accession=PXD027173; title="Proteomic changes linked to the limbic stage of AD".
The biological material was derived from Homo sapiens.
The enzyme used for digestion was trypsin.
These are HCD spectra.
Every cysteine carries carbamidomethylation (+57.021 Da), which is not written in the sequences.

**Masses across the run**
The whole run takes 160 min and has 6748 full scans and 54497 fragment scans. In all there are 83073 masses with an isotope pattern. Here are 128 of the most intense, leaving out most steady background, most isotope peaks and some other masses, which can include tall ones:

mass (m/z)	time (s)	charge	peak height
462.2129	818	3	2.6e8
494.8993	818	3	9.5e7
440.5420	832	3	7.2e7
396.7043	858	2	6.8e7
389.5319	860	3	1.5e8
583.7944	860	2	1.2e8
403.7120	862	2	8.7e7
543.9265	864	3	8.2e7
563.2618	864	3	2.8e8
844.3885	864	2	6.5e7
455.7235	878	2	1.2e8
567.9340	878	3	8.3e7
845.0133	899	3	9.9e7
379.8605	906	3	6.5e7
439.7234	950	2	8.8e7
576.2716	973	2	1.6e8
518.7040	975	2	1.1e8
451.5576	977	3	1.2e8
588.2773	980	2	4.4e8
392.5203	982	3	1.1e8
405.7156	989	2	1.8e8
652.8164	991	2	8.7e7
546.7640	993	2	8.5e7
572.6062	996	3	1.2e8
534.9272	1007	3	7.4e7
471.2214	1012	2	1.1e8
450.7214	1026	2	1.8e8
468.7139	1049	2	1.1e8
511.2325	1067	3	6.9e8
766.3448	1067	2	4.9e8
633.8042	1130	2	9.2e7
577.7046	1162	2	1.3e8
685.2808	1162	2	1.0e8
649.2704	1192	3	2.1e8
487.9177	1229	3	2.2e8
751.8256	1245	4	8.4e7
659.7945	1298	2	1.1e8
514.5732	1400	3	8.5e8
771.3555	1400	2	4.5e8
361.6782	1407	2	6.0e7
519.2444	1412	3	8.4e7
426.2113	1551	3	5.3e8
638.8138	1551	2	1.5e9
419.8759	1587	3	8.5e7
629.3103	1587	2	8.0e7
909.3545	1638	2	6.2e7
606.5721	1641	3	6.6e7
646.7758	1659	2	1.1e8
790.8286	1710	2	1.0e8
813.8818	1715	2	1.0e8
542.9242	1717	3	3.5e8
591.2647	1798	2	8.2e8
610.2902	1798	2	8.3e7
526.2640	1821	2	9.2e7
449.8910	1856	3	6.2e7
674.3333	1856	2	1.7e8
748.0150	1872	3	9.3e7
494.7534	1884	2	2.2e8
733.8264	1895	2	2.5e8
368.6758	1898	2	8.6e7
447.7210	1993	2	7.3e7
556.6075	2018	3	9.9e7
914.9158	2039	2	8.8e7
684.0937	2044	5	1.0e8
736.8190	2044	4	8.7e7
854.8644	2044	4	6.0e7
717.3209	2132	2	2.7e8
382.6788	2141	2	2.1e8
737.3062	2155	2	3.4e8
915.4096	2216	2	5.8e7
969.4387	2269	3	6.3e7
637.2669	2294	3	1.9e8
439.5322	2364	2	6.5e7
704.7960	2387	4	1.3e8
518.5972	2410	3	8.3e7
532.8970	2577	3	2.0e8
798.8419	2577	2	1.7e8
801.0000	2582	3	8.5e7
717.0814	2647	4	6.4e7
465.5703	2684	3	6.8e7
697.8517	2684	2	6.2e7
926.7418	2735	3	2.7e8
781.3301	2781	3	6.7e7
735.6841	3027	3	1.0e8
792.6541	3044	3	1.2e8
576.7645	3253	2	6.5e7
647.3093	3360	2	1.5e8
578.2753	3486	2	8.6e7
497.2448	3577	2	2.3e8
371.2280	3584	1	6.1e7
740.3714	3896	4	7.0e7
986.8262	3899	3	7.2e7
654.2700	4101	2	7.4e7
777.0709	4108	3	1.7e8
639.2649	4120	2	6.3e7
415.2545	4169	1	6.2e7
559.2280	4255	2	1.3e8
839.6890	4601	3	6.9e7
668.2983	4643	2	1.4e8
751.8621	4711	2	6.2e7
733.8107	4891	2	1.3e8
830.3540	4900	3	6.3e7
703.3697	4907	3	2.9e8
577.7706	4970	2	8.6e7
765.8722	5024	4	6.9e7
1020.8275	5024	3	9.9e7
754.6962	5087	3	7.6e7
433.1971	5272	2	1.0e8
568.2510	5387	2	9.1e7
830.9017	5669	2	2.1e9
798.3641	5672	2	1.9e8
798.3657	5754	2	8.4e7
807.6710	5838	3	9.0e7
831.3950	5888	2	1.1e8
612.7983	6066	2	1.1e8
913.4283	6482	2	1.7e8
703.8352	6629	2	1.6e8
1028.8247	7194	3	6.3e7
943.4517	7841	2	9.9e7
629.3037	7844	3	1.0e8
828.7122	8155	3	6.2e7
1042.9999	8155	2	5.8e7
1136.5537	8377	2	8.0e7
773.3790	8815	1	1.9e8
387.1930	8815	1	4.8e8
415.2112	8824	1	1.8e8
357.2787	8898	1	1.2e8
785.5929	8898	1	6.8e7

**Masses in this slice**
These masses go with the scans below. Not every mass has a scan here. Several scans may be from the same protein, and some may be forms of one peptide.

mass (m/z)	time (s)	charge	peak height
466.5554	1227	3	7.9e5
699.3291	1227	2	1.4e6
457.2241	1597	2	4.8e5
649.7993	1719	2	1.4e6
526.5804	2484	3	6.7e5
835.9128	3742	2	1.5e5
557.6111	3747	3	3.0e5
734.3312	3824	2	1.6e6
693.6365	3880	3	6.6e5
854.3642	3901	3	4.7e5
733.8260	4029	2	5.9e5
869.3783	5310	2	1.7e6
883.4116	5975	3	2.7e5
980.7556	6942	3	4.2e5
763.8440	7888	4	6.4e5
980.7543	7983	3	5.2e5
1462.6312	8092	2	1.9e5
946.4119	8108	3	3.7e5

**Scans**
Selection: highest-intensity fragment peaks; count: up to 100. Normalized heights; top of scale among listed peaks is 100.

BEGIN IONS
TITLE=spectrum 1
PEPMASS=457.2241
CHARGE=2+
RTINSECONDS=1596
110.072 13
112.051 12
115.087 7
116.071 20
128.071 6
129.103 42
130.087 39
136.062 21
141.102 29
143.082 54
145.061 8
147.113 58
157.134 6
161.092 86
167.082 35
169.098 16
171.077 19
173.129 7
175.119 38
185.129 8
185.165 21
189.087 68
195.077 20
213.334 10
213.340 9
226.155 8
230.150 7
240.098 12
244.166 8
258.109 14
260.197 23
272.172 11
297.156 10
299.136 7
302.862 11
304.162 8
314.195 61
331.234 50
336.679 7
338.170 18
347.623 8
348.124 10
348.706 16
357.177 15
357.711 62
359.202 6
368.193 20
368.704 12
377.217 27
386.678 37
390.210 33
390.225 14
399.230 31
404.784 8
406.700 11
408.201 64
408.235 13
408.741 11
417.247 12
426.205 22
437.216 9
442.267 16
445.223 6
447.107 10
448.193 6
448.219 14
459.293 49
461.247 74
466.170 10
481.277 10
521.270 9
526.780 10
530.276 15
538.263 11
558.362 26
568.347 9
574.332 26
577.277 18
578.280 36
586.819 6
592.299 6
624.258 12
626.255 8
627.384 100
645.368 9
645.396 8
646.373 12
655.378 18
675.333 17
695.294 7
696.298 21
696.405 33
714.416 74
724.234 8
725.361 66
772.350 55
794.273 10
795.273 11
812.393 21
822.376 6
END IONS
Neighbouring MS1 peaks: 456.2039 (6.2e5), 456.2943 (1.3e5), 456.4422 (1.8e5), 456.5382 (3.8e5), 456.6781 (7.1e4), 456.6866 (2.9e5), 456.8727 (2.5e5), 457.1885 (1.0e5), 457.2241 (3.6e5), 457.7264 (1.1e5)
Assignments: 147.113 [y1] | 260.197 [y2] | 331.234 [y3] | 459.293 [y4] | 230.150 [y4 2+] | 558.362 [y5] | 725.361 [y6] | 812.393 [y7] | 406.700 [y7 2+] | 189.087 [b2] | 129.103 [y1-H2O] | 130.087 [y1-NH3] | 442.267 [y4-NH3] | 627.384 [y6-H3PO4] | 314.195 [y6-H3PO4 2+] | 714.416 [y7-H3PO4] | 357.711 [y7-H3PO4 2+] | 171.077 [b2-H2O] | 258.109 [b3-H3PO4] | 357.177 [b4-H3PO4] | 161.092 [a2] | 408.235 [p-H3PO4 2+] | 448.219 [p-H2O 2+] | 157.134 [int. AL-CO] | 185.129 [int. AL] | 466.170 [int. S[+79.9663]VQA]
Top hit: TSS[+79.9663]VQALK
Chance of being right: 0.99
Not ruled out: none found
Protein: Dystonin (DST, Q03001)

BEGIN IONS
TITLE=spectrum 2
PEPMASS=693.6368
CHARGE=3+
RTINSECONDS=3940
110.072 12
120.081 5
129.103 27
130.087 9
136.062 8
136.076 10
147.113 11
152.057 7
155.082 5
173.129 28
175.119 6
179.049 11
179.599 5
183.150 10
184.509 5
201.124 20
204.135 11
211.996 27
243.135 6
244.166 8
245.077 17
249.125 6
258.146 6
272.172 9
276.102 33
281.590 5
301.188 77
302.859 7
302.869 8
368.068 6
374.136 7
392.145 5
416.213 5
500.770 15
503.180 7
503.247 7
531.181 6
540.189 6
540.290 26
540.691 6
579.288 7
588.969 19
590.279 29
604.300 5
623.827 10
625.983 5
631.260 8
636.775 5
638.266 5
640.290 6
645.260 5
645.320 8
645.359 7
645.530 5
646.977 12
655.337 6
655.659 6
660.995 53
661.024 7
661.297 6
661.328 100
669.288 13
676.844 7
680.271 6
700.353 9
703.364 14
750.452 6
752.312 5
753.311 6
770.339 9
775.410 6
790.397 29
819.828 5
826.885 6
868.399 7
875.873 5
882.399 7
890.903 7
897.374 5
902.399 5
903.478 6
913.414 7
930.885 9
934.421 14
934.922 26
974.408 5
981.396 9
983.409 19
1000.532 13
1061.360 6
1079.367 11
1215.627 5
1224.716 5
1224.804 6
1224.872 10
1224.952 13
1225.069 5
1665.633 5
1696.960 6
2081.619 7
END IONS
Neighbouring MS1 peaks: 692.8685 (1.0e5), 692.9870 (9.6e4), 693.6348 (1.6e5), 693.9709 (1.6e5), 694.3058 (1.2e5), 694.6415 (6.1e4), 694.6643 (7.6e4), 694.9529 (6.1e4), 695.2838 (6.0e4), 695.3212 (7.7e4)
Assignments: 147.113 [y1] | 204.135 [y2] | 301.188 [y3] | 416.213 [y4] | 503.247 [y5] | 590.279 [y6] | 703.364 [y7] | 790.397 [y8] | 903.478 [y9] | 1000.532 [y10] | 500.770 [y10 2+] | 1215.627 [y13] | 676.844 [y14 2+] | 983.409 [y19 2+] | 201.124 [b2] | 1079.367 [b10] | 540.189 [b10 2+] | 645.260 [b12 2+] | 129.103 [y1-H2O] | 130.087 [y1-NH3] | 890.903 [y18-H3PO4 2+] | 930.885 [y18-H2O 2+] | 934.421 [y19-H3PO4 2+] | 974.408 [y19-H2O 2+] | 981.396 [b10-H3PO4] | 1061.360 [b10-H2O] | 531.181 [b10-H2O 2+] | 173.129 [a2] | 110.072 [H immonium] | 540.691 [b10 2+ isotope] | 934.922 [y19-H3PO4 2+ isotope]
Top hit: ISEDS[+79.9663]N[+0.9840]HGSAPLSLSSDPGK
Chance of being right: 0.90
Not ruled out: none found
Protein: 1-phosphatidylinositol 4,5-bisphosphate phosphodiesterase beta-1 (PLCB1, Q9NQ66)

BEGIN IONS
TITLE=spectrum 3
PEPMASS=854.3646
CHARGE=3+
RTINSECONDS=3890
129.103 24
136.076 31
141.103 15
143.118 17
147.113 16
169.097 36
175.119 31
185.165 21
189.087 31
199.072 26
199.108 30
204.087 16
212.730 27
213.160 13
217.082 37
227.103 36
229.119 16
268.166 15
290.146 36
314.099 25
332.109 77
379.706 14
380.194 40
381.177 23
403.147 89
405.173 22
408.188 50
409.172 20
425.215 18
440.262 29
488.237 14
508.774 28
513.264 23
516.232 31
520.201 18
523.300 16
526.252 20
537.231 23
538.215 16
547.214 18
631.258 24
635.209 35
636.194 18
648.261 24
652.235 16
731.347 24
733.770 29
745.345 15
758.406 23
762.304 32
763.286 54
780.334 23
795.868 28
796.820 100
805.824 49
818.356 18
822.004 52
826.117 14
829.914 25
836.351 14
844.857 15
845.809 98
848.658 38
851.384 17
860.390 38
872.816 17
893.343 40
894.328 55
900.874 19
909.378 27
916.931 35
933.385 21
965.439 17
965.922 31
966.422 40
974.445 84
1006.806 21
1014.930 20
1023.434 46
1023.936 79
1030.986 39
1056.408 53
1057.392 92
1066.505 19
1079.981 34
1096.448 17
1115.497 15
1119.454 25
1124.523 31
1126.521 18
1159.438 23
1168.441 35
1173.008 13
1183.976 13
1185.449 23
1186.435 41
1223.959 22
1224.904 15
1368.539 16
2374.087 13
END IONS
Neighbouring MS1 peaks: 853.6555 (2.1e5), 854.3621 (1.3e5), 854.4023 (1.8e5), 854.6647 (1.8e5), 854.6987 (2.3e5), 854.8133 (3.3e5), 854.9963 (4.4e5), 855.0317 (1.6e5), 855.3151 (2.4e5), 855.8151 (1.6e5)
Assignments: 175.119 [y1] | 523.300 [y5] | 508.774 [y9 2+] | 780.334 [y14 2+] | 844.857 [y15 2+] | 909.378 [y16 2+] | 965.922 [y17 2+] | 1023.434 [y18 2+] | 1079.981 [y19 2+] | 1115.497 [y20 2+] | 1173.008 [y21 2+] | 217.082 [b2] | 332.109 [b3] | 403.147 [b4] | 516.232 [b5] | 631.258 [b6] | 731.347 [y14-H3PO4 2+] | 795.868 [y15-H3PO4 2+] | 836.351 [y15-NH3 2+] | 860.390 [y16-H3PO4 2+] | 916.931 [y17-H3PO4 2+] | 974.445 [y18-H3PO4 2+] | 1014.930 [y18-NH3 2+] | 1030.986 [y19-H3PO4 2+] | 1066.505 [y20-H3PO4 2+] | 199.072 [b2-H2O] | 314.099 [b3-H2O] | 189.087 [a2] | 488.237 [a5] | 966.422 [y17 2+ isotope] | 1023.936 [y18 2+ isotope]
Top hit: DTDALDLEES[+79.9663]SSSDHAERPPGPR
Chance of being right: 0.30
Not ruled out: DTDALDLEESSSS[+79.9663]DHAERPPGPR, probability 0.25; DTDALDLEESS[+79.9663]SSDHAERPPGPR, probability 0.20; DTDALDLEESSS[+79.9663]SDHAERPPGPR, probability 0.20
The site of the modification is ambiguous.
Protein: Alpha-2A adrenergic receptor (ADRA2A, P08913)

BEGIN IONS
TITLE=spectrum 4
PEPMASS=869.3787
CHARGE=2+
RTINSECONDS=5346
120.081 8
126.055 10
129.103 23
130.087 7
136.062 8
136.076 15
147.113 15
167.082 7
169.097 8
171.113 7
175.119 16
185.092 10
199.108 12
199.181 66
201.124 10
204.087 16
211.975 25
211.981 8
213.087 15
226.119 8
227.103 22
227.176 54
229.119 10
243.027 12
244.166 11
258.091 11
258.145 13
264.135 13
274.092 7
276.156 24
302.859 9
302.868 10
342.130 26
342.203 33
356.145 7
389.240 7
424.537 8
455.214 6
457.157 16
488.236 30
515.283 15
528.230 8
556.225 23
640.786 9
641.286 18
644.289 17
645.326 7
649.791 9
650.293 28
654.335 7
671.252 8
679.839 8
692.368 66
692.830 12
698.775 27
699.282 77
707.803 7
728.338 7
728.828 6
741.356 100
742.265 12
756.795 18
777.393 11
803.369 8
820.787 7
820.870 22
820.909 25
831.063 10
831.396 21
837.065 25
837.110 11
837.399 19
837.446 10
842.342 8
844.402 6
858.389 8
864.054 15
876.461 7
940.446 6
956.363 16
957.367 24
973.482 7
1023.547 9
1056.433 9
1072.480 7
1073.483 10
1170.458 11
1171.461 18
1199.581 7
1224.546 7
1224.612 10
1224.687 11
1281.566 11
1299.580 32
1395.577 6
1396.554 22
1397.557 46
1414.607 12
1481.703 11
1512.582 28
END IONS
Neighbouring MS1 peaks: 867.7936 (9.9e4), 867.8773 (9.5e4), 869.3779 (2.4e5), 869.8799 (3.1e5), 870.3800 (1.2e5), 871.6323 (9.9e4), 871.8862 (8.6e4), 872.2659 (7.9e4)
Assignments: 147.113 [y1] | 276.156 [y2] | 488.236 [y4] | 742.265 [y6] | 956.363 [y8] | 1170.458 [y10] | 1396.554 [y12] | 698.775 [y12 2+] | 227.176 [b2] | 342.203 [b3] | 129.103 [y1-H2O] | 130.087 [y1-NH3] | 258.145 [y2-H2O] | 644.289 [y6-H3PO4] | 858.389 [y8-H3PO4] | 1072.480 [y10-H3PO4] | 649.791 [y12-H3PO4 2+] | 199.181 [a2] | 342.130 [int. DPE] | 455.214 [int. LDPE] | 457.157 [int. DPED] | 556.225 [int. PEDVD]
Top hit: LLDPEDVDVSS[+79.9663]PDEK
Chance of being right: 0.70
Not ruled out: LLDPEDVDVS[+79.9663]SPDEK, probability 0.25
The site of the modification is ambiguous.
Protein: Dystonin (DST, Q03001)

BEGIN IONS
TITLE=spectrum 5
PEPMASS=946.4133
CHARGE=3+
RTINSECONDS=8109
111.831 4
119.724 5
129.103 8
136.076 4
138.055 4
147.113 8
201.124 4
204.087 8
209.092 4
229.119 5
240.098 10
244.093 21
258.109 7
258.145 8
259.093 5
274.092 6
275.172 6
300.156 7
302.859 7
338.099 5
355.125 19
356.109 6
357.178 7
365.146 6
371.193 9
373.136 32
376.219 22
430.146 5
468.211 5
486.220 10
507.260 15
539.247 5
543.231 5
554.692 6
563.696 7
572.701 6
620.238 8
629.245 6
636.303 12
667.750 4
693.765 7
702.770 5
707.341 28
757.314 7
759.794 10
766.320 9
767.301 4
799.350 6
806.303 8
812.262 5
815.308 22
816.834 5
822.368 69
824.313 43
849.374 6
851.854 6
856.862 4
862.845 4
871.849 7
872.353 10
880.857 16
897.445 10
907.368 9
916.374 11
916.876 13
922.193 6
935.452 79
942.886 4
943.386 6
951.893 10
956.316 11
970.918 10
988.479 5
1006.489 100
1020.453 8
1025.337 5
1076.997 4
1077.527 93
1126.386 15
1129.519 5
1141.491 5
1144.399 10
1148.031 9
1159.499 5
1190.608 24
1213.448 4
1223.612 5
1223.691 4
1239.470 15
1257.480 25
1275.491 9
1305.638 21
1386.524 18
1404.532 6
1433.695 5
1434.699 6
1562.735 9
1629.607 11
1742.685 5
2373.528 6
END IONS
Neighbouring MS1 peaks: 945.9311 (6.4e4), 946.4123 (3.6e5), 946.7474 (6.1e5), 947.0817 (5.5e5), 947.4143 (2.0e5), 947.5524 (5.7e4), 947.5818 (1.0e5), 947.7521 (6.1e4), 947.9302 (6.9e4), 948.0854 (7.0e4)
Assignments: 147.113 [y1] | 275.172 [y2] | 376.219 [y3] | 507.260 [y4] | 636.303 [y5] | 707.341 [y6] | 822.368 [y7] | 935.452 [y8] | 1006.489 [y9] | 1077.527 [y10] | 1190.608 [y11] | 1305.638 [y12] | 1433.695 [y13] | 1562.735 [y14] | 1275.491 [b12] | 1404.532 [b13] | 702.770 [b13 2+] | 824.313 [b15 2+] | 880.857 [b16 2+] | 916.374 [b17 2+] | 951.893 [b18 2+] | 129.103 [y1-H2O] | 258.145 [y2-NH3] | 988.479 [y9-H2O] | 209.092 [b2-H2O] | 812.262 [b7-H2O] | 956.316 [b9-H2O] | 1144.399 [b11-H2O] | 572.701 [b11-H2O 2+] | 1257.480 [b12-H2O] | 629.245 [b12-H2O 2+] | 1386.524 [b13-H2O] | 693.765 [b13-H2O 2+] | 1629.607 [b15-H2O] | 815.308 [b15-H2O 2+] | 1742.685 [b16-H2O] | 871.849 [b16-H2O 2+] | 907.368 [b17-H2O 2+] | 942.886 [b18-H2O 2+] | 943.386 [b18-NH3 2+] | 201.124 [int. DL-CO] | 229.119 [int. DL] | 240.098 [int. EQ-H2O] | 244.093 [int. QD] | 258.109 [int. EQ] | 300.156 [int. DLA] | 355.125 [int. EQD-H2O] | 357.178 [int. QDL] | 371.193 [int. IEQ] | 373.136 [int. EQD] | 486.220 [int. IEQD] | 872.353 [b16-H2O 2+ isotope] | 916.876 [b17 2+ isotope] | 1434.699 [y13 isotope]
Top hit: EPSS[+79.9663]PDHGSSTIEQDLAALDAEMTQK
Chance of being right: 0.75
Not ruled out: EPS[+79.9663]SPDHGSSTIEQDLAALDAEMTQK, probability 0.20
The site of the modification is ambiguous.
Protein: 1-phosphatidylinositol 4,5-bisphosphate phosphodiesterase beta-1 (PLCB1, Q9NQ66)

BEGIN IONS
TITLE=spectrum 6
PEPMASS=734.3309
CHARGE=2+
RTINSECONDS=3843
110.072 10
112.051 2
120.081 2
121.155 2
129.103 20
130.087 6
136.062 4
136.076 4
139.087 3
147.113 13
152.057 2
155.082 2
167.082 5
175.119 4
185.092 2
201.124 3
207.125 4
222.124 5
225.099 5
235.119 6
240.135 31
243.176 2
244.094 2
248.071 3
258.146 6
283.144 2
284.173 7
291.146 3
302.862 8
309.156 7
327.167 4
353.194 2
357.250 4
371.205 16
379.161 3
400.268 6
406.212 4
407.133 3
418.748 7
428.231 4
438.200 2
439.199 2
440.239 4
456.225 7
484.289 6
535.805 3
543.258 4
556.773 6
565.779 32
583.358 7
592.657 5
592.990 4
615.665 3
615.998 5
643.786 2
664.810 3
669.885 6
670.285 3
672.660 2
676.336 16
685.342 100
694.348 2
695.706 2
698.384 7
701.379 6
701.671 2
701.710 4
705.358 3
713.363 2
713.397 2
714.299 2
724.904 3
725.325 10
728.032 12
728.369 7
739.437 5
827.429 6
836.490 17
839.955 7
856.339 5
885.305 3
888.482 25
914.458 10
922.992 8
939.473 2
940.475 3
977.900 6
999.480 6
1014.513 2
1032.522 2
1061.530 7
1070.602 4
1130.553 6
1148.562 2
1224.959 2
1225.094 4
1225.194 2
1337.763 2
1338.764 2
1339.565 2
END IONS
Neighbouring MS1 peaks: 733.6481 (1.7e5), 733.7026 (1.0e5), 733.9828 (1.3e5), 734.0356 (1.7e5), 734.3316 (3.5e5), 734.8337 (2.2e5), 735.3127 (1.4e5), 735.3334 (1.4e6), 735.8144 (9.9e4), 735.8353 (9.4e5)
Assignments: 147.113 [y1] | 284.173 [y2] | 371.205 [y3] | 484.289 [y4] | 583.358 [y5] | 698.384 [y6] | 827.429 [y7] | 914.458 [y8] | 1061.530 [y9] | 240.135 [b2] | 407.133 [b3] | 885.305 [b7] | 129.103 [y1-H2O] | 130.087 [y1-NH3] | 353.194 [y3-H2O] | 1130.553 [y10-H3PO4] | 565.779 [y10-H3PO4 2+] | 222.124 [b2-H2O] | 309.156 [b3-H3PO4] | 456.225 [b4-H3PO4] | 543.258 [b5-H3PO4] | 999.480 [b9-H3PO4] | 685.342 [p-H3PO4 2+] | 725.325 [p-H2O 2+] | 201.124 [int. IS] | 225.099 [int. SH] | 110.072 [H immonium] | 120.081 [F immonium]
Top hit: [-17.0265]-QKS[+79.9663]FSEDVISHK
Chance of being right: 0.99
Not ruled out: none found
Protein: Dystonin (DST, Q03001)

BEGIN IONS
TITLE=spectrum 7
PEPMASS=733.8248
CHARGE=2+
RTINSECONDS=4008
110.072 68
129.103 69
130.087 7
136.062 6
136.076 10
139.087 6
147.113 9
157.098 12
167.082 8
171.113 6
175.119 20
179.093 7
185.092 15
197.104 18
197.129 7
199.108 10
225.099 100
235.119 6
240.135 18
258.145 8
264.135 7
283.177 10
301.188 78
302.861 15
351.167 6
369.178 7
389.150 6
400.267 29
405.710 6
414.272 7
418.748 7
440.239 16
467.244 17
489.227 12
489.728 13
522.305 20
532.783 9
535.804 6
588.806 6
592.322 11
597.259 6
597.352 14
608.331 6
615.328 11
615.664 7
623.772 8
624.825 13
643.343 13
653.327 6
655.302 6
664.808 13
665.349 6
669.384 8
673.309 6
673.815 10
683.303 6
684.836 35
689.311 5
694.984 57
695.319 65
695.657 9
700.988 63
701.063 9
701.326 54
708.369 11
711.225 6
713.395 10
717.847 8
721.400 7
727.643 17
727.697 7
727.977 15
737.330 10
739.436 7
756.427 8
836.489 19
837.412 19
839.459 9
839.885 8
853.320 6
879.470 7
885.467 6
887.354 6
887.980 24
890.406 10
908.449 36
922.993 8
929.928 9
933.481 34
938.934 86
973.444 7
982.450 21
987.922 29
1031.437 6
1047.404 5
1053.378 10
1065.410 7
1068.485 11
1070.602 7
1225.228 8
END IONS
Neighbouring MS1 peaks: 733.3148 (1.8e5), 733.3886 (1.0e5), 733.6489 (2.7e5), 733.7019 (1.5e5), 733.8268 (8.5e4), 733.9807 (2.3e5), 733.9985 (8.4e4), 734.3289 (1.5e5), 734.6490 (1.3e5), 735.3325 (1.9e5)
Assignments: 147.113 [y1] | 301.188 [y3] | 414.272 [y4] | 643.343 [y7] | 756.427 [y8] | 885.467 [y9] | 683.303 [y13 2+] | 199.108 [b2] | 711.225 [b6] | 1053.378 [b10] | 129.103 [y1-H2O] | 130.087 [y1-NH3] | 283.177 [y3-H2O] | 1068.485 [b11-H3PO4] | 171.113 [a2] | 684.836 [p-H3PO4 2+]
Top hit: TPS[+79.9663]SEELGGDIPGK
Chance of being right: 0.45
Not ruled out: TPSS[+79.9663]EELGGDIPGK, probability 0.35; T[+79.9663]PSSEELGGDIPGK, probability 0.05
The site of the modification is ambiguous.
Protein: 1-phosphatidylinositol 4,5-bisphosphate phosphodiesterase beta-1 (PLCB1, Q9NQ66)

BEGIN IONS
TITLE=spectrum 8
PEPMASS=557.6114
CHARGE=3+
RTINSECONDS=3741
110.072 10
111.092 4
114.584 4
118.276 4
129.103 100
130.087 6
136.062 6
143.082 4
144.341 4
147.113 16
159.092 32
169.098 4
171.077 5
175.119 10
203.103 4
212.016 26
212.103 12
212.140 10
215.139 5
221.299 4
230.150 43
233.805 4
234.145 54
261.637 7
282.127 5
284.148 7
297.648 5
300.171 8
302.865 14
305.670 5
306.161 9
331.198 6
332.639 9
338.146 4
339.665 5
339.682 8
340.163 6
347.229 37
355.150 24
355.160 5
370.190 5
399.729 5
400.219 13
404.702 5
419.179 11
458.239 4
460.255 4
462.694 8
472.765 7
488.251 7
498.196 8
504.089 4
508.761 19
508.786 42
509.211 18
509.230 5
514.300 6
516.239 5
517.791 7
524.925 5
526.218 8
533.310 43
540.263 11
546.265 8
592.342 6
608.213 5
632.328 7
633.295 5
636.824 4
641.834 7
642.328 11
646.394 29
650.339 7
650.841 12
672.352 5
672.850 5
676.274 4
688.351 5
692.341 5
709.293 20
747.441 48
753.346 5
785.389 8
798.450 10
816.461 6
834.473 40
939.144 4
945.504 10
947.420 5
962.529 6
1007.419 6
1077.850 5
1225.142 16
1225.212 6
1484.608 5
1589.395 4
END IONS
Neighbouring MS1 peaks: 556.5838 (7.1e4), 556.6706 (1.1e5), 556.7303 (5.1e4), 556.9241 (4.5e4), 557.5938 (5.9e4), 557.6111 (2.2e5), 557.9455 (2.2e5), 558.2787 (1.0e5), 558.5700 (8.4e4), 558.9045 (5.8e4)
Assignments: 147.113 [y1] | 234.145 [y2] | 347.229 [y3] | 533.310 [y4] | 646.394 [y5] | 747.441 [y6] | 834.473 [y7] | 962.529 [y8] | 785.389 [y13 2+] | 230.150 [b2] | 331.198 [b3] | 498.196 [b4] | 709.293 [b6] | 355.150 [b6 2+] | 419.179 [b7 2+] | 462.694 [b8 2+] | 129.103 [y1-H2O] | 130.087 [y1-NH3] | 816.461 [y7-H2O] | 945.504 [y8-NH3] | 472.765 [y8-H2O 2+] | 672.352 [y12-H3PO4 2+] | 212.140 [b2-H2O] | 400.219 [b4-H3PO4] | 306.161 [b6-H3PO4 2+] | 370.190 [b7-H3PO4 2+] | 1007.419 [b9-H2O] | 212.103 [int. PN] | 215.139 [int. TL] | 300.171 [int. LW] | 340.163 [int. PNQ] | 488.251 [int. STLW] | 514.300 [int. TLWI] | 159.092 [W immonium] | 672.850 [y12-H3PO4 2+ isotope]
Top hit: TKTS[+79.9663]PNQSTLWISK
Chance of being right: 0.98
Not ruled out: none found
Protein: Chondrolectin (CHODL, Q9H9P2)

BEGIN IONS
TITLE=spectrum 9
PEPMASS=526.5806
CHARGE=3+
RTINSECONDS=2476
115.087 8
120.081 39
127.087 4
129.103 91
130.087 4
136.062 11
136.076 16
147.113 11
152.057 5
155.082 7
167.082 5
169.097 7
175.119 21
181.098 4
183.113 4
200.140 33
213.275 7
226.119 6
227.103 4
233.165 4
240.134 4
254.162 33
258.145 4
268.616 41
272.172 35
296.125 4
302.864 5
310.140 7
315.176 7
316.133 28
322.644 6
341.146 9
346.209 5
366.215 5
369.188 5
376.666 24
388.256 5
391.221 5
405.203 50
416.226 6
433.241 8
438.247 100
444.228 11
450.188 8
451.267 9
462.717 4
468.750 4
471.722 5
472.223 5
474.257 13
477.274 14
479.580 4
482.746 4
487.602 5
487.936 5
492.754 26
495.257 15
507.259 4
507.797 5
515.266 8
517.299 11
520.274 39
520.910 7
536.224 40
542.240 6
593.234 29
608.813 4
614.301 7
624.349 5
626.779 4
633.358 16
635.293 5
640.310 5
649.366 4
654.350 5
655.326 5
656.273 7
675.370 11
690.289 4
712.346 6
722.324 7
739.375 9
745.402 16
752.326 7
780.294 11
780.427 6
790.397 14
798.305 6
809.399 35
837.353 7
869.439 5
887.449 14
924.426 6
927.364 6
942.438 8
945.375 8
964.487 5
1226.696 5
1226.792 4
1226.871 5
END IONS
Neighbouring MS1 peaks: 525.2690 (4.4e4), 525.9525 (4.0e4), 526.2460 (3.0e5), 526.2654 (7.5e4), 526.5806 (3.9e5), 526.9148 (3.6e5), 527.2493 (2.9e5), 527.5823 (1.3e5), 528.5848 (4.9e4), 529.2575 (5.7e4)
Assignments: 147.113 [y1] | 346.209 [y3] | 433.241 [y4] | 520.274 [y5] | 633.358 [y6] | 780.427 [y7] | 798.305 [b7] | 945.375 [b8] | 129.103 [y1-H2O] | 130.087 [y1-NH3] | 258.145 [y2-NH3] | 240.134 [b2-NH3] | 780.294 [b7-H2O] | 927.364 [b8-H2O] | 120.081 [F immonium]
Top hit: KQSS[+79.9663]EGTFLSSAQK
Chance of being right: 0.45
Not ruled out: KQS[+79.9663]SEGTFLSSAQK, probability 0.40
The site of the modification is ambiguous.
Protein: Isoform 5 of TOM1-like protein 2 (TOM1L2, Q6ZVM7-5)

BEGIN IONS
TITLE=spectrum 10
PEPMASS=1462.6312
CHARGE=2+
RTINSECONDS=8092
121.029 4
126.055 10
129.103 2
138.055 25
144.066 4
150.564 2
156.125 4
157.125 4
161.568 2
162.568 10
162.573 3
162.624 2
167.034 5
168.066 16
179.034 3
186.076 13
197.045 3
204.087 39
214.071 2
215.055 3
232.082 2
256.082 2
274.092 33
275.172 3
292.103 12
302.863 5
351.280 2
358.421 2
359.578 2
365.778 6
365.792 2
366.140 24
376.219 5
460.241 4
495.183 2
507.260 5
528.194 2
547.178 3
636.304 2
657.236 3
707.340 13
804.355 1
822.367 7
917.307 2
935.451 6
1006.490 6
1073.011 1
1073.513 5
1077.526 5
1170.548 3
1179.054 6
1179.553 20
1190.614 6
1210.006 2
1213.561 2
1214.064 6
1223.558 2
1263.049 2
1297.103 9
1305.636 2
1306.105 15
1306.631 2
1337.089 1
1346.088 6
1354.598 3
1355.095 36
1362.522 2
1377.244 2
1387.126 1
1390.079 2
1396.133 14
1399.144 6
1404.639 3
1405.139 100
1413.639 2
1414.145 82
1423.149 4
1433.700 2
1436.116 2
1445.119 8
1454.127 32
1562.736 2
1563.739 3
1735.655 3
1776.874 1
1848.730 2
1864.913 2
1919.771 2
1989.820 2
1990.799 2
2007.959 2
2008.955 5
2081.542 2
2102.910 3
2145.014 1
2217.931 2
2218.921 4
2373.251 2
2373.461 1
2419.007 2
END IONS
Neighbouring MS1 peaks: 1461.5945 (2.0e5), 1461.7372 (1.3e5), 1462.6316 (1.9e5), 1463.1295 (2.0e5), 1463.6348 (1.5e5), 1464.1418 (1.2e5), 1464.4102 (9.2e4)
Assignments: 275.172 [y2] | 376.219 [y3] | 507.260 [y4] | 636.304 [y5] | 707.340 [y6] | 822.367 [y7] | 935.451 [y8] | 1006.490 [y9] | 1077.526 [y10] | 1190.614 [y11] | 1305.636 [y12] | 1433.700 [y13] | 1562.736 [y14] | 1776.874 [y16] | 2007.959 [y19] | 2145.014 [y20] | 1073.011 [y20 2+] | 1179.054 [y22 2+] | 917.307 [b8] | 1362.522 [b13] | 1989.820 [b19] | 2102.910 [b20] | 2217.931 [b21] | 129.103 [y1-H2O] | 804.355 [y7-H2O] | 1170.548 [y22-NH3 2+] | 1213.561 [y23-H2O 2+] | 1214.064 [y23-NH3 2+] | 1306.105 [y25-NH3 2+] | 1413.639 [p-H3PO4 2+] | 1454.127 [p-NH3 2+] | 1306.631 [y12 isotope] | 1563.739 [y14 isotope] | 2008.955 [y19 isotope] | 2218.921 [b21 isotope]
Top hit: S[+79.9663]EPSSPDHGSSTIEQDLAALDAEMTQK
Chance of being right: 0.75
Not ruled out: SEPSS[+79.9663]PDHGSSTIEQDLAALDAEMTQK, probability 0.20
The site of the modification is ambiguous.
Protein: 1-phosphatidylinositol 4,5-bisphosphate phosphodiesterase beta-1 (PLCB1, Q9NQ66)

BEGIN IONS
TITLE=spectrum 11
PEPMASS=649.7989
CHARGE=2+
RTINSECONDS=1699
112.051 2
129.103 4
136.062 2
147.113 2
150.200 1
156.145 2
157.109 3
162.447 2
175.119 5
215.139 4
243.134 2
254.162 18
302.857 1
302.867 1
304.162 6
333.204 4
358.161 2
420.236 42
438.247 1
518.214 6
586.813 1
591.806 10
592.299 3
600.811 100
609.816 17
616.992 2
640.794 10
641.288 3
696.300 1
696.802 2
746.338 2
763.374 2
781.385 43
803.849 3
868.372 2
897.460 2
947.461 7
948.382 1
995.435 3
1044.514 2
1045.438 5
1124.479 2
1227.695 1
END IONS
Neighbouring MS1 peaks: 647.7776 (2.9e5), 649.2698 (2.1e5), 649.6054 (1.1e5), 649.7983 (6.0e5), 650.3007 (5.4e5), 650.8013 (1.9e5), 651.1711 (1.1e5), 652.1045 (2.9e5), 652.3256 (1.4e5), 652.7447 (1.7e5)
Assignments: 175.119 [y1] | 304.162 [y2] | 781.385 [y7] | 948.382 [y8] | 1045.438 [y9] | 254.162 [b2] | 518.214 [b4] | 995.435 [b9] | 1124.479 [b10] | 157.109 [y1-H2O] | 763.374 [y7-H2O] | 947.461 [y9-H3PO4] | 1044.514 [y10-H3PO4] | 333.204 [b3-H2O] | 420.236 [b4-H3PO4] | 897.460 [b9-H3PO4] | 600.811 [p-H3PO4 2+] | 640.794 [p-H2O 2+] | 641.288 [p-NH3 2+]
Top hit: RPPS[+79.9663]PPGPEER
Chance of being right: 0.99
Not ruled out: none found
Protein: Capping protein-inhibiting regulator of actin dynamics (CRACD, Q6ZU35)

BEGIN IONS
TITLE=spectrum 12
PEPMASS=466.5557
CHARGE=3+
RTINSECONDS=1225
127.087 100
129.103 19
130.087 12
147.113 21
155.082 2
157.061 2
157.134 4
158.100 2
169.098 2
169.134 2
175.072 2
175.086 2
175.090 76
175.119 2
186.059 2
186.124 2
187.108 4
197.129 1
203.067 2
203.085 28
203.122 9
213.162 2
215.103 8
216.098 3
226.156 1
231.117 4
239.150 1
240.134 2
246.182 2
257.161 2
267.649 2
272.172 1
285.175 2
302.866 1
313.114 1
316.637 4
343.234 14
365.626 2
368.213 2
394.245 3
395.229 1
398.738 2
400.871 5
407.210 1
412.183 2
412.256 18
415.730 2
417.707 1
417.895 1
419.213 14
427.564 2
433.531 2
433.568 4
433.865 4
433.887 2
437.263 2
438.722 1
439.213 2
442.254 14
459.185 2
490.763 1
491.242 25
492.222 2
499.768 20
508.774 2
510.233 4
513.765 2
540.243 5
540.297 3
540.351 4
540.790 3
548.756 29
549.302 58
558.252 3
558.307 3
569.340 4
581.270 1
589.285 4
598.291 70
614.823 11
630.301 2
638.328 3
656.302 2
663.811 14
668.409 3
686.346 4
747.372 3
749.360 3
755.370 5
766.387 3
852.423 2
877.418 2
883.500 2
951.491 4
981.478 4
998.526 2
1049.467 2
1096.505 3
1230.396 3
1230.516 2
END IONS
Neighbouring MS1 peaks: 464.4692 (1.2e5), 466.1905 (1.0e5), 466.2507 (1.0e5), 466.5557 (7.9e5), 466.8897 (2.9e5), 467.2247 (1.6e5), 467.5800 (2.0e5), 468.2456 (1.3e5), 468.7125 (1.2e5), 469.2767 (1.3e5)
Assignments: 147.113 [y1] | 246.182 [y2] | 343.234 [y3] | 510.233 [y4] | 638.328 [y5] | 766.387 [y6] | 981.478 [y8] | 491.242 [y8 2+] | 1096.505 [y9] | 548.756 [y9 2+] | 598.291 [y10 2+] | 663.811 [y11 2+] | 203.085 [b2] | 129.103 [y1-H2O] | 130.087 [y1-NH3] | 412.256 [y4-H3PO4] | 492.222 [y4-H2O] | 540.351 [y5-H3PO4] | 668.409 [y6-H3PO4] | 749.360 [y6-NH3] | 877.418 [y7-NH3] | 398.738 [y7-H3PO4 2+] | 438.722 [y7-H2O 2+] | 439.213 [y7-NH3 2+] | 883.500 [y8-H3PO4] | 442.254 [y8-H3PO4 2+] | 998.526 [y9-H3PO4] | 499.768 [y9-H3PO4 2+] | 540.243 [y9-NH3 2+] | 549.302 [y10-H3PO4 2+] | 589.285 [y10-H2O 2+] | 614.823 [y11-H3PO4 2+] | 175.090 [a2] | 169.134 [int. PV-CO] | 175.072 [int. DS-CO] | 187.108 [int. VD-CO] | 197.129 [int. PV] | 203.067 [int. DS] | 203.122 [int. MV-CO] | 215.103 [int. VD] | 216.098 [int. SQ] | 231.117 [int. MV] | 257.161 [int. QK] | 459.185 [int. DSQQ]
Top hit: AMVDSQQKS[+79.9663]PVK
Chance of being right: 0.99
Not ruled out: none found
Protein: Dystonin (DST, Q03001)

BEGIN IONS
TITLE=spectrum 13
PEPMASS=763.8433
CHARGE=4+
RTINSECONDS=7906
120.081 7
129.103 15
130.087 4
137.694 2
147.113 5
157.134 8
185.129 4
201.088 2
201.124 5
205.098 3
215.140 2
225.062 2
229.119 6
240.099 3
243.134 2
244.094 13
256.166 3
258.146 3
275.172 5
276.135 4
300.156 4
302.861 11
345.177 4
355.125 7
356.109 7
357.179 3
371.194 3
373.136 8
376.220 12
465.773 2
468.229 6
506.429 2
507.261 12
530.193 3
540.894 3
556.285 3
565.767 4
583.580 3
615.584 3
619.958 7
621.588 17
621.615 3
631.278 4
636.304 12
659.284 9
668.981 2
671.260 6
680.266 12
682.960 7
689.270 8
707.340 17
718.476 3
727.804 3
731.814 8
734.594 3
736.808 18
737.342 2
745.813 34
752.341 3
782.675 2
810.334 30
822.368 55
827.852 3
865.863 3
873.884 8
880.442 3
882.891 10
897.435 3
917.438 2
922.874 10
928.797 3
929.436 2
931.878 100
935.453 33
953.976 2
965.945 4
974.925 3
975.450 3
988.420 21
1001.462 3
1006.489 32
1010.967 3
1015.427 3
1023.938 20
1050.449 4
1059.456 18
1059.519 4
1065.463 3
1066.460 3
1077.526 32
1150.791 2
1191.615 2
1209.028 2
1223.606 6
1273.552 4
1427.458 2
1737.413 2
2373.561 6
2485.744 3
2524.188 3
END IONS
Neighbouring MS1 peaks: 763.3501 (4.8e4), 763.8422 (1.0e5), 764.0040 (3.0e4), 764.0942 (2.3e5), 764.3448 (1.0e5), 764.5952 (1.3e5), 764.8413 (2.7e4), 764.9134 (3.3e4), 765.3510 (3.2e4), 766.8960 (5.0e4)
Assignments: 147.113 [y1] | 275.172 [y2] | 376.220 [y3] | 507.261 [y4] | 636.304 [y5] | 707.340 [y6] | 822.368 [y7] | 935.453 [y8] | 468.229 [y8 2+] | 1006.489 [y9] | 1077.526 [y10] | 731.814 [y27 4+] | 345.177 [b3] | 689.270 [b13 2+] | 745.813 [b14 2+] | 810.334 [b15 2+] | 931.878 [b17 2+] | 621.588 [b17 3+] | 988.420 [b18 2+] | 659.284 [b18 3+] | 1023.938 [b19 2+] | 682.960 [b19 3+] | 1059.456 [b20 2+] | 782.675 [b22 3+] | 1209.028 [b23 2+] | 1273.552 [b24 2+] | 129.103 [y1-H2O] | 130.087 [y1-NH3] | 258.146 [y2-NH3] | 917.438 [y8-H2O] | 1059.519 [y10-H2O] | 680.266 [b13-H2O 2+] | 736.808 [b14-H2O 2+] | 882.891 [b17-H3PO4 2+] | 922.874 [b17-H2O 2+] | 1015.427 [b19-NH3 2+] | 1050.449 [b20-H2O 2+] | 157.134 [int. LA-CO] | 185.129 [int. LA] | 201.088 [int. AE] | 201.124 [int. DL-CO] | 215.140 [int. TI] | 229.119 [int. DL] | 243.134 [int. IE] | 244.094 [int. QD] | 256.166 [int. LAA] | 300.156 [int. DLA] | 355.125 [int. EQD-H2O] | 357.179 [int. QDL] | 371.194 [int. IEQ] | 373.136 [int. EQD]
Top hit: KSEPSS[+79.9663]PDHGSSTIEQDLAALDAEMTQK
Chance of being right: 0.35
Not ruled out: KSEPSSPDHGS[+79.9663]STIEQDLAALDAEMTQK, probability 0.20; KSEPSSPDHGSS[+79.9663]TIEQDLAALDAEMTQK, probability 0.20; KSEPS[+79.9663]SPDHGSSTIEQDLAALDAEMTQK, probability 0.15
The site of the modification is ambiguous.
Protein: 1-phosphatidylinositol 4,5-bisphosphate phosphodiesterase beta-1 (PLCB1, Q9NQ66)

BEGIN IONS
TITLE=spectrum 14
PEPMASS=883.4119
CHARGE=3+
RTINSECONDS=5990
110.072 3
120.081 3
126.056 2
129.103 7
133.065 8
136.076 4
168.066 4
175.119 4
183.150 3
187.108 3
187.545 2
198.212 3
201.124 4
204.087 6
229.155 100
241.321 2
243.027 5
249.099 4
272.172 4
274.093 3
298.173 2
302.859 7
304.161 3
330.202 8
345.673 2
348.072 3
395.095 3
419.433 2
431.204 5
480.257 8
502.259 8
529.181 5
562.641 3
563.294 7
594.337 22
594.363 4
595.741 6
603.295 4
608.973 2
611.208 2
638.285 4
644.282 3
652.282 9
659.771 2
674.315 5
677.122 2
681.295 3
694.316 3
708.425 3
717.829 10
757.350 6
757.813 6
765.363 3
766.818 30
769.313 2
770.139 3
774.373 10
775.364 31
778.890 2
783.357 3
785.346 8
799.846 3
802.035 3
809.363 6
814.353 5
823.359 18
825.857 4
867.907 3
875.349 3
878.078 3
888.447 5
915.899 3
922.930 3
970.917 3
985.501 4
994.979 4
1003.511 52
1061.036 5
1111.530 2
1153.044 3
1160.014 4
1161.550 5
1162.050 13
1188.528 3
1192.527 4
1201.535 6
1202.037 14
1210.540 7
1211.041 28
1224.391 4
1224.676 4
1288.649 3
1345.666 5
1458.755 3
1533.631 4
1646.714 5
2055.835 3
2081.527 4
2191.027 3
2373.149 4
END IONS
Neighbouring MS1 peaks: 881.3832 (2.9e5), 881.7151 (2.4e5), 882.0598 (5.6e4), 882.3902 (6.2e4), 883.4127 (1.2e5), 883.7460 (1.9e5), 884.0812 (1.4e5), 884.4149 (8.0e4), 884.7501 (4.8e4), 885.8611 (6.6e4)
Assignments: 229.155 [y2] | 330.202 [y3] | 1003.511 [y9] | 502.259 [y9 2+] | 1288.649 [y12] | 1345.666 [y13] | 1458.755 [y14] | 480.257 [b4] | 595.741 [b10 2+] | 652.282 [b11 2+] | 766.818 [b14 2+] | 823.359 [b15 2+] | 1160.014 [b21 2+] | 1210.540 [b22 2+] | 888.447 [y8-H2O] | 985.501 [y9-H2O] | 563.294 [b5-H3PO4] | 603.295 [b11-H3PO4 2+] | 717.829 [b14-H3PO4 2+] | 757.813 [b14-H2O 2+] | 774.373 [b15-H3PO4 2+] | 814.353 [b15-H2O 2+] | 1161.550 [b22-H3PO4 2+] | 1201.535 [b22-H2O 2+] | 187.108 [a2] | 674.315 [int. PGKEFD] | 110.072 [H immonium] | 120.081 [F immonium] | 1162.050 [b22-H3PO4 2+ isotope] | 1202.037 [b22-H2O 2+ isotope]
Top hit: VN[+0.9840]HKT[+79.9663]PSSEELGGDIPGKEFDTPL
Chance of being right: 0.90
Not ruled out: none found
Protein: 1-phosphatidylinositol 4,5-bisphosphate phosphodiesterase beta-1 (PLCB1, Q9NQ66)

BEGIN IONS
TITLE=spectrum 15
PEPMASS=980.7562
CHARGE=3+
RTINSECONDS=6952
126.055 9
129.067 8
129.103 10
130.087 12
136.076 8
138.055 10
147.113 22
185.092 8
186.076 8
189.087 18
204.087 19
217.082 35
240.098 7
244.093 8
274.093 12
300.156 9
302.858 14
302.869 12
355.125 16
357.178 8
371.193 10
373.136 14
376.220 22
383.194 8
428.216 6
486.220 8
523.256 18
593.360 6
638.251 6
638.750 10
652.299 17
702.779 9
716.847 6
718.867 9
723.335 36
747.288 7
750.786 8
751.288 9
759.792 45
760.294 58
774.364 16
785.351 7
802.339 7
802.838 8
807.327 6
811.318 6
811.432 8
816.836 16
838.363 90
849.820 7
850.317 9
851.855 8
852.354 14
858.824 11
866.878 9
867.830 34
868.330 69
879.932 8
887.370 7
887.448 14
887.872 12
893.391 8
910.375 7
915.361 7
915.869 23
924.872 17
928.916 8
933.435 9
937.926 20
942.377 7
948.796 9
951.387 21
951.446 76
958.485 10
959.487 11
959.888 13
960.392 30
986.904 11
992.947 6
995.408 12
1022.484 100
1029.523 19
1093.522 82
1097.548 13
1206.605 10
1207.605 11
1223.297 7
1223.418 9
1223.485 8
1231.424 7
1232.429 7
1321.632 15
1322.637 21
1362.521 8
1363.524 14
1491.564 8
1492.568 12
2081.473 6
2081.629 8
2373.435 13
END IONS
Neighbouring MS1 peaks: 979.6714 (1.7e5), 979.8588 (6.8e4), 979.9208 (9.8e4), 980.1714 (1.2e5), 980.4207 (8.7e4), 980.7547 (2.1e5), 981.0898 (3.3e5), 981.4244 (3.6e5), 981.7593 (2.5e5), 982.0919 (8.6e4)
Assignments: 147.113 [y1] | 376.220 [y3] | 523.256 [y4] | 652.299 [y5] | 723.335 [y6] | 838.363 [y7] | 951.446 [y8] | 1022.484 [y9] | 1093.522 [y10] | 1206.605 [y11] | 1321.632 [y12] | 217.082 [b2] | 1362.521 [b13] | 1491.564 [b14] | 867.830 [b16 2+] | 959.888 [b18 2+] | 995.408 [b19 2+] | 129.103 [y1-H2O] | 130.087 [y1-NH3] | 774.364 [y7-CH4SO] | 887.448 [y8-CH4SO] | 933.435 [y8-H2O] | 958.485 [y9-CH4SO] | 1029.523 [y10-CH4SO] | 1231.424 [b12-H2O] | 858.824 [b16-H2O 2+] | 915.361 [b17-H2O 2+] | 986.904 [b19-NH3 2+] | 189.087 [a2] | 185.092 [int. PS] | 244.093 [int. QD] | 300.156 [int. DLA] | 355.125 [int. EQD-H2O] | 357.178 [int. QDL] | 371.193 [int. IEQ] | 373.136 [int. EQD] | 428.216 [int. QDLA] | 486.220 [int. IEQD] | 868.330 [b16 2+ isotope] | 959.487 [y9-CH4SO isotope] | 1207.605 [y11 isotope] | 1232.429 [b12-H2O isotope] | 1322.637 [y12 isotope] | 1492.568 [b14 isotope]
Top hit: SEPSS[+79.9663]PDHGSSTIEQDLAALDAEM[+15.9949]TQK
Chance of being right: 0.60
Not ruled out: SEPS[+79.9663]SPDHGSSTIEQDLAALDAEM[+15.9949]TQK, probability 0.15; SEPSSPDHGS[+79.9663]STIEQDLAALDAEM[+15.9949]TQK, probability 0.15; SEPSSPDHGSS[+79.9663]TIEQDLAALDAEM[+15.9949]TQK, probability 0.05
The site of the modification is ambiguous.
Protein: 1-phosphatidylinositol 4,5-bisphosphate phosphodiesterase beta-1 (PLCB1, Q9NQ66)

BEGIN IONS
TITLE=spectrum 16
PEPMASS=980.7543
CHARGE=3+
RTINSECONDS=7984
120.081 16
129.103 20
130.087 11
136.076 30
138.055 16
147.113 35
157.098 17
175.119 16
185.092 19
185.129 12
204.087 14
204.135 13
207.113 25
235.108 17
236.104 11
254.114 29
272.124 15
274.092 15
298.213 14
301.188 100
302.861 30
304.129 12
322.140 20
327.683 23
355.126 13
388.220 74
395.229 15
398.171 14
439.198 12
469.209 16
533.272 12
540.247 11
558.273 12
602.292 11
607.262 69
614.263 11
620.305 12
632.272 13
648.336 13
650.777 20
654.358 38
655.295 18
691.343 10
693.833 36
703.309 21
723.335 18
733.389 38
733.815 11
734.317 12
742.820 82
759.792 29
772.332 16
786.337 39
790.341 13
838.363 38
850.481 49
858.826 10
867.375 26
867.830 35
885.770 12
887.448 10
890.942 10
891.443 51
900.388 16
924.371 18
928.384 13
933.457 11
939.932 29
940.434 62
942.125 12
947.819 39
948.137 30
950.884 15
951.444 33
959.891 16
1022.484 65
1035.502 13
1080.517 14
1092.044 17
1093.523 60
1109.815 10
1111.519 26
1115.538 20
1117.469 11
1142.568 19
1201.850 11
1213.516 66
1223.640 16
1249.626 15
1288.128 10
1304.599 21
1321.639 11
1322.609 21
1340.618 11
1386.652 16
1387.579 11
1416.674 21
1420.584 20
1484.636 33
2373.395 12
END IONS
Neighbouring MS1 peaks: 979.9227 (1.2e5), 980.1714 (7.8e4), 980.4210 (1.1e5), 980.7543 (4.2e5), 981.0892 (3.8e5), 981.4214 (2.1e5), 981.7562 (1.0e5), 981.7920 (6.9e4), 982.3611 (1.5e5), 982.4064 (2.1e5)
Assignments: 147.113 [y1] | 723.335 [y6] | 838.363 [y7] | 951.444 [y8] | 1022.484 [y9] | 1093.523 [y10] | 1321.639 [y12] | 1322.609 [y25 2+] | 867.830 [b16 2+] | 924.371 [b17 2+] | 959.891 [b18 2+] | 129.103 [y1-H2O] | 130.087 [y1-NH3] | 887.448 [y8-CH4SO] | 1304.599 [y12-NH3] | 858.826 [b16-H2O 2+] | 950.884 [b18-H2O 2+] | 254.114 [int. PSS-H2O] | 272.124 [int. PSS]
Top hit: S[+79.9663]EPSSPDHGSSTIEQDLAALDAEM[+15.9949]TQK
Chance of being right: 0.40
Not ruled out: SEPSS[+79.9663]PDHGSSTIEQDLAALDAEM[+15.9949]TQK, probability 0.25; SEPS[+79.9663]SPDHGSSTIEQDLAALDAEM[+15.9949]TQK, probability 0.10; SEPSSPDHGS[+79.9663]STIEQDLAALDAEM[+15.9949]TQK, probability 0.05
The site of the modification is ambiguous.
Protein: 1-phosphatidylinositol 4,5-bisphosphate phosphodiesterase beta-1 (PLCB1, Q9NQ66)

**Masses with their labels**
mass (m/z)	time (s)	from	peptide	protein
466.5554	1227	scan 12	AMVDSQQKS[+79.9663]PVK	DST
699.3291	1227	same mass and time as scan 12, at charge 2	AMVDSQQKS[+79.9663]PVK	DST
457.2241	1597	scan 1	TSS[+79.9663]VQALK	DST
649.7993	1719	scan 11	RPPS[+79.9663]PPGPEER	CRACD
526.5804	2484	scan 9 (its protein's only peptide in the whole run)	KQSS[+79.9663]EGTFLSSAQK (site uncertain)	TOM1L2 (rests on one peptide)
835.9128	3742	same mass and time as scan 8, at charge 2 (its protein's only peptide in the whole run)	TKTS[+79.9663]PNQSTLWISK	CHODL (rests on one peptide)
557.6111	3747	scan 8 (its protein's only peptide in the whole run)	TKTS[+79.9663]PNQSTLWISK	CHODL (rests on one peptide)
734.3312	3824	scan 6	[-17.0265]-QKS[+79.9663]FSEDVISHK	DST
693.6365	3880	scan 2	ISEDS[+79.9663]N[+0.9840]HGSAPLSLSSDPGK	PLCB1
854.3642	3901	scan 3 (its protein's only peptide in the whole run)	DTDALDLEES[+79.9663]SSSDHAERPPGPR (site uncertain)	ADRA2A (rests on one peptide)
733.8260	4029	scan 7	TPS[+79.9663]SEELGGDIPGK (site uncertain)	PLCB1
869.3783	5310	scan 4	LLDPEDVDVSS[+79.9663]PDEK (site uncertain)	DST
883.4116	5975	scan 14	VN[+0.9840]HKT[+79.9663]PSSEELGGDIPGKEFDTPL	PLCB1
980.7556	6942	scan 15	SEPSS[+79.9663]PDHGSSTIEQDLAALDAEM[+15.9949]TQK (site uncertain)	PLCB1
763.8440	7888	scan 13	KSEPSS[+79.9663]PDHGSSTIEQDLAALDAEMTQK (site uncertain)	PLCB1
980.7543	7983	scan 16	S[+79.9663]EPSSPDHGSSTIEQDLAALDAEM[+15.9949]TQK (site uncertain)	PLCB1
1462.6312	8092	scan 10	S[+79.9663]EPSSPDHGSSTIEQDLAALDAEMTQK (site uncertain)	PLCB1
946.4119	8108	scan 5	EPSS[+79.9663]PDHGSSTIEQDLAALDAEMTQK (site uncertain)	PLCB1

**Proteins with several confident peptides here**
- Scans 1, 4, 6 and 12: 4 peptides of Dystonin (DST, Q03001). These scans cover residues 227-241, 1374-1385, 3966-3977 and 6868-6875 of its 7570 residues.
- Scans 2, 5, 7, 10, 13, 14, 15 and 16: 6 peptides of 1-phosphatidylinositol 4,5-bisphosphate phosphodiesterase beta-1 (PLCB1, Q9NQ66). These scans cover residues 977-1004 and 1173-1216 of its 1216 residues.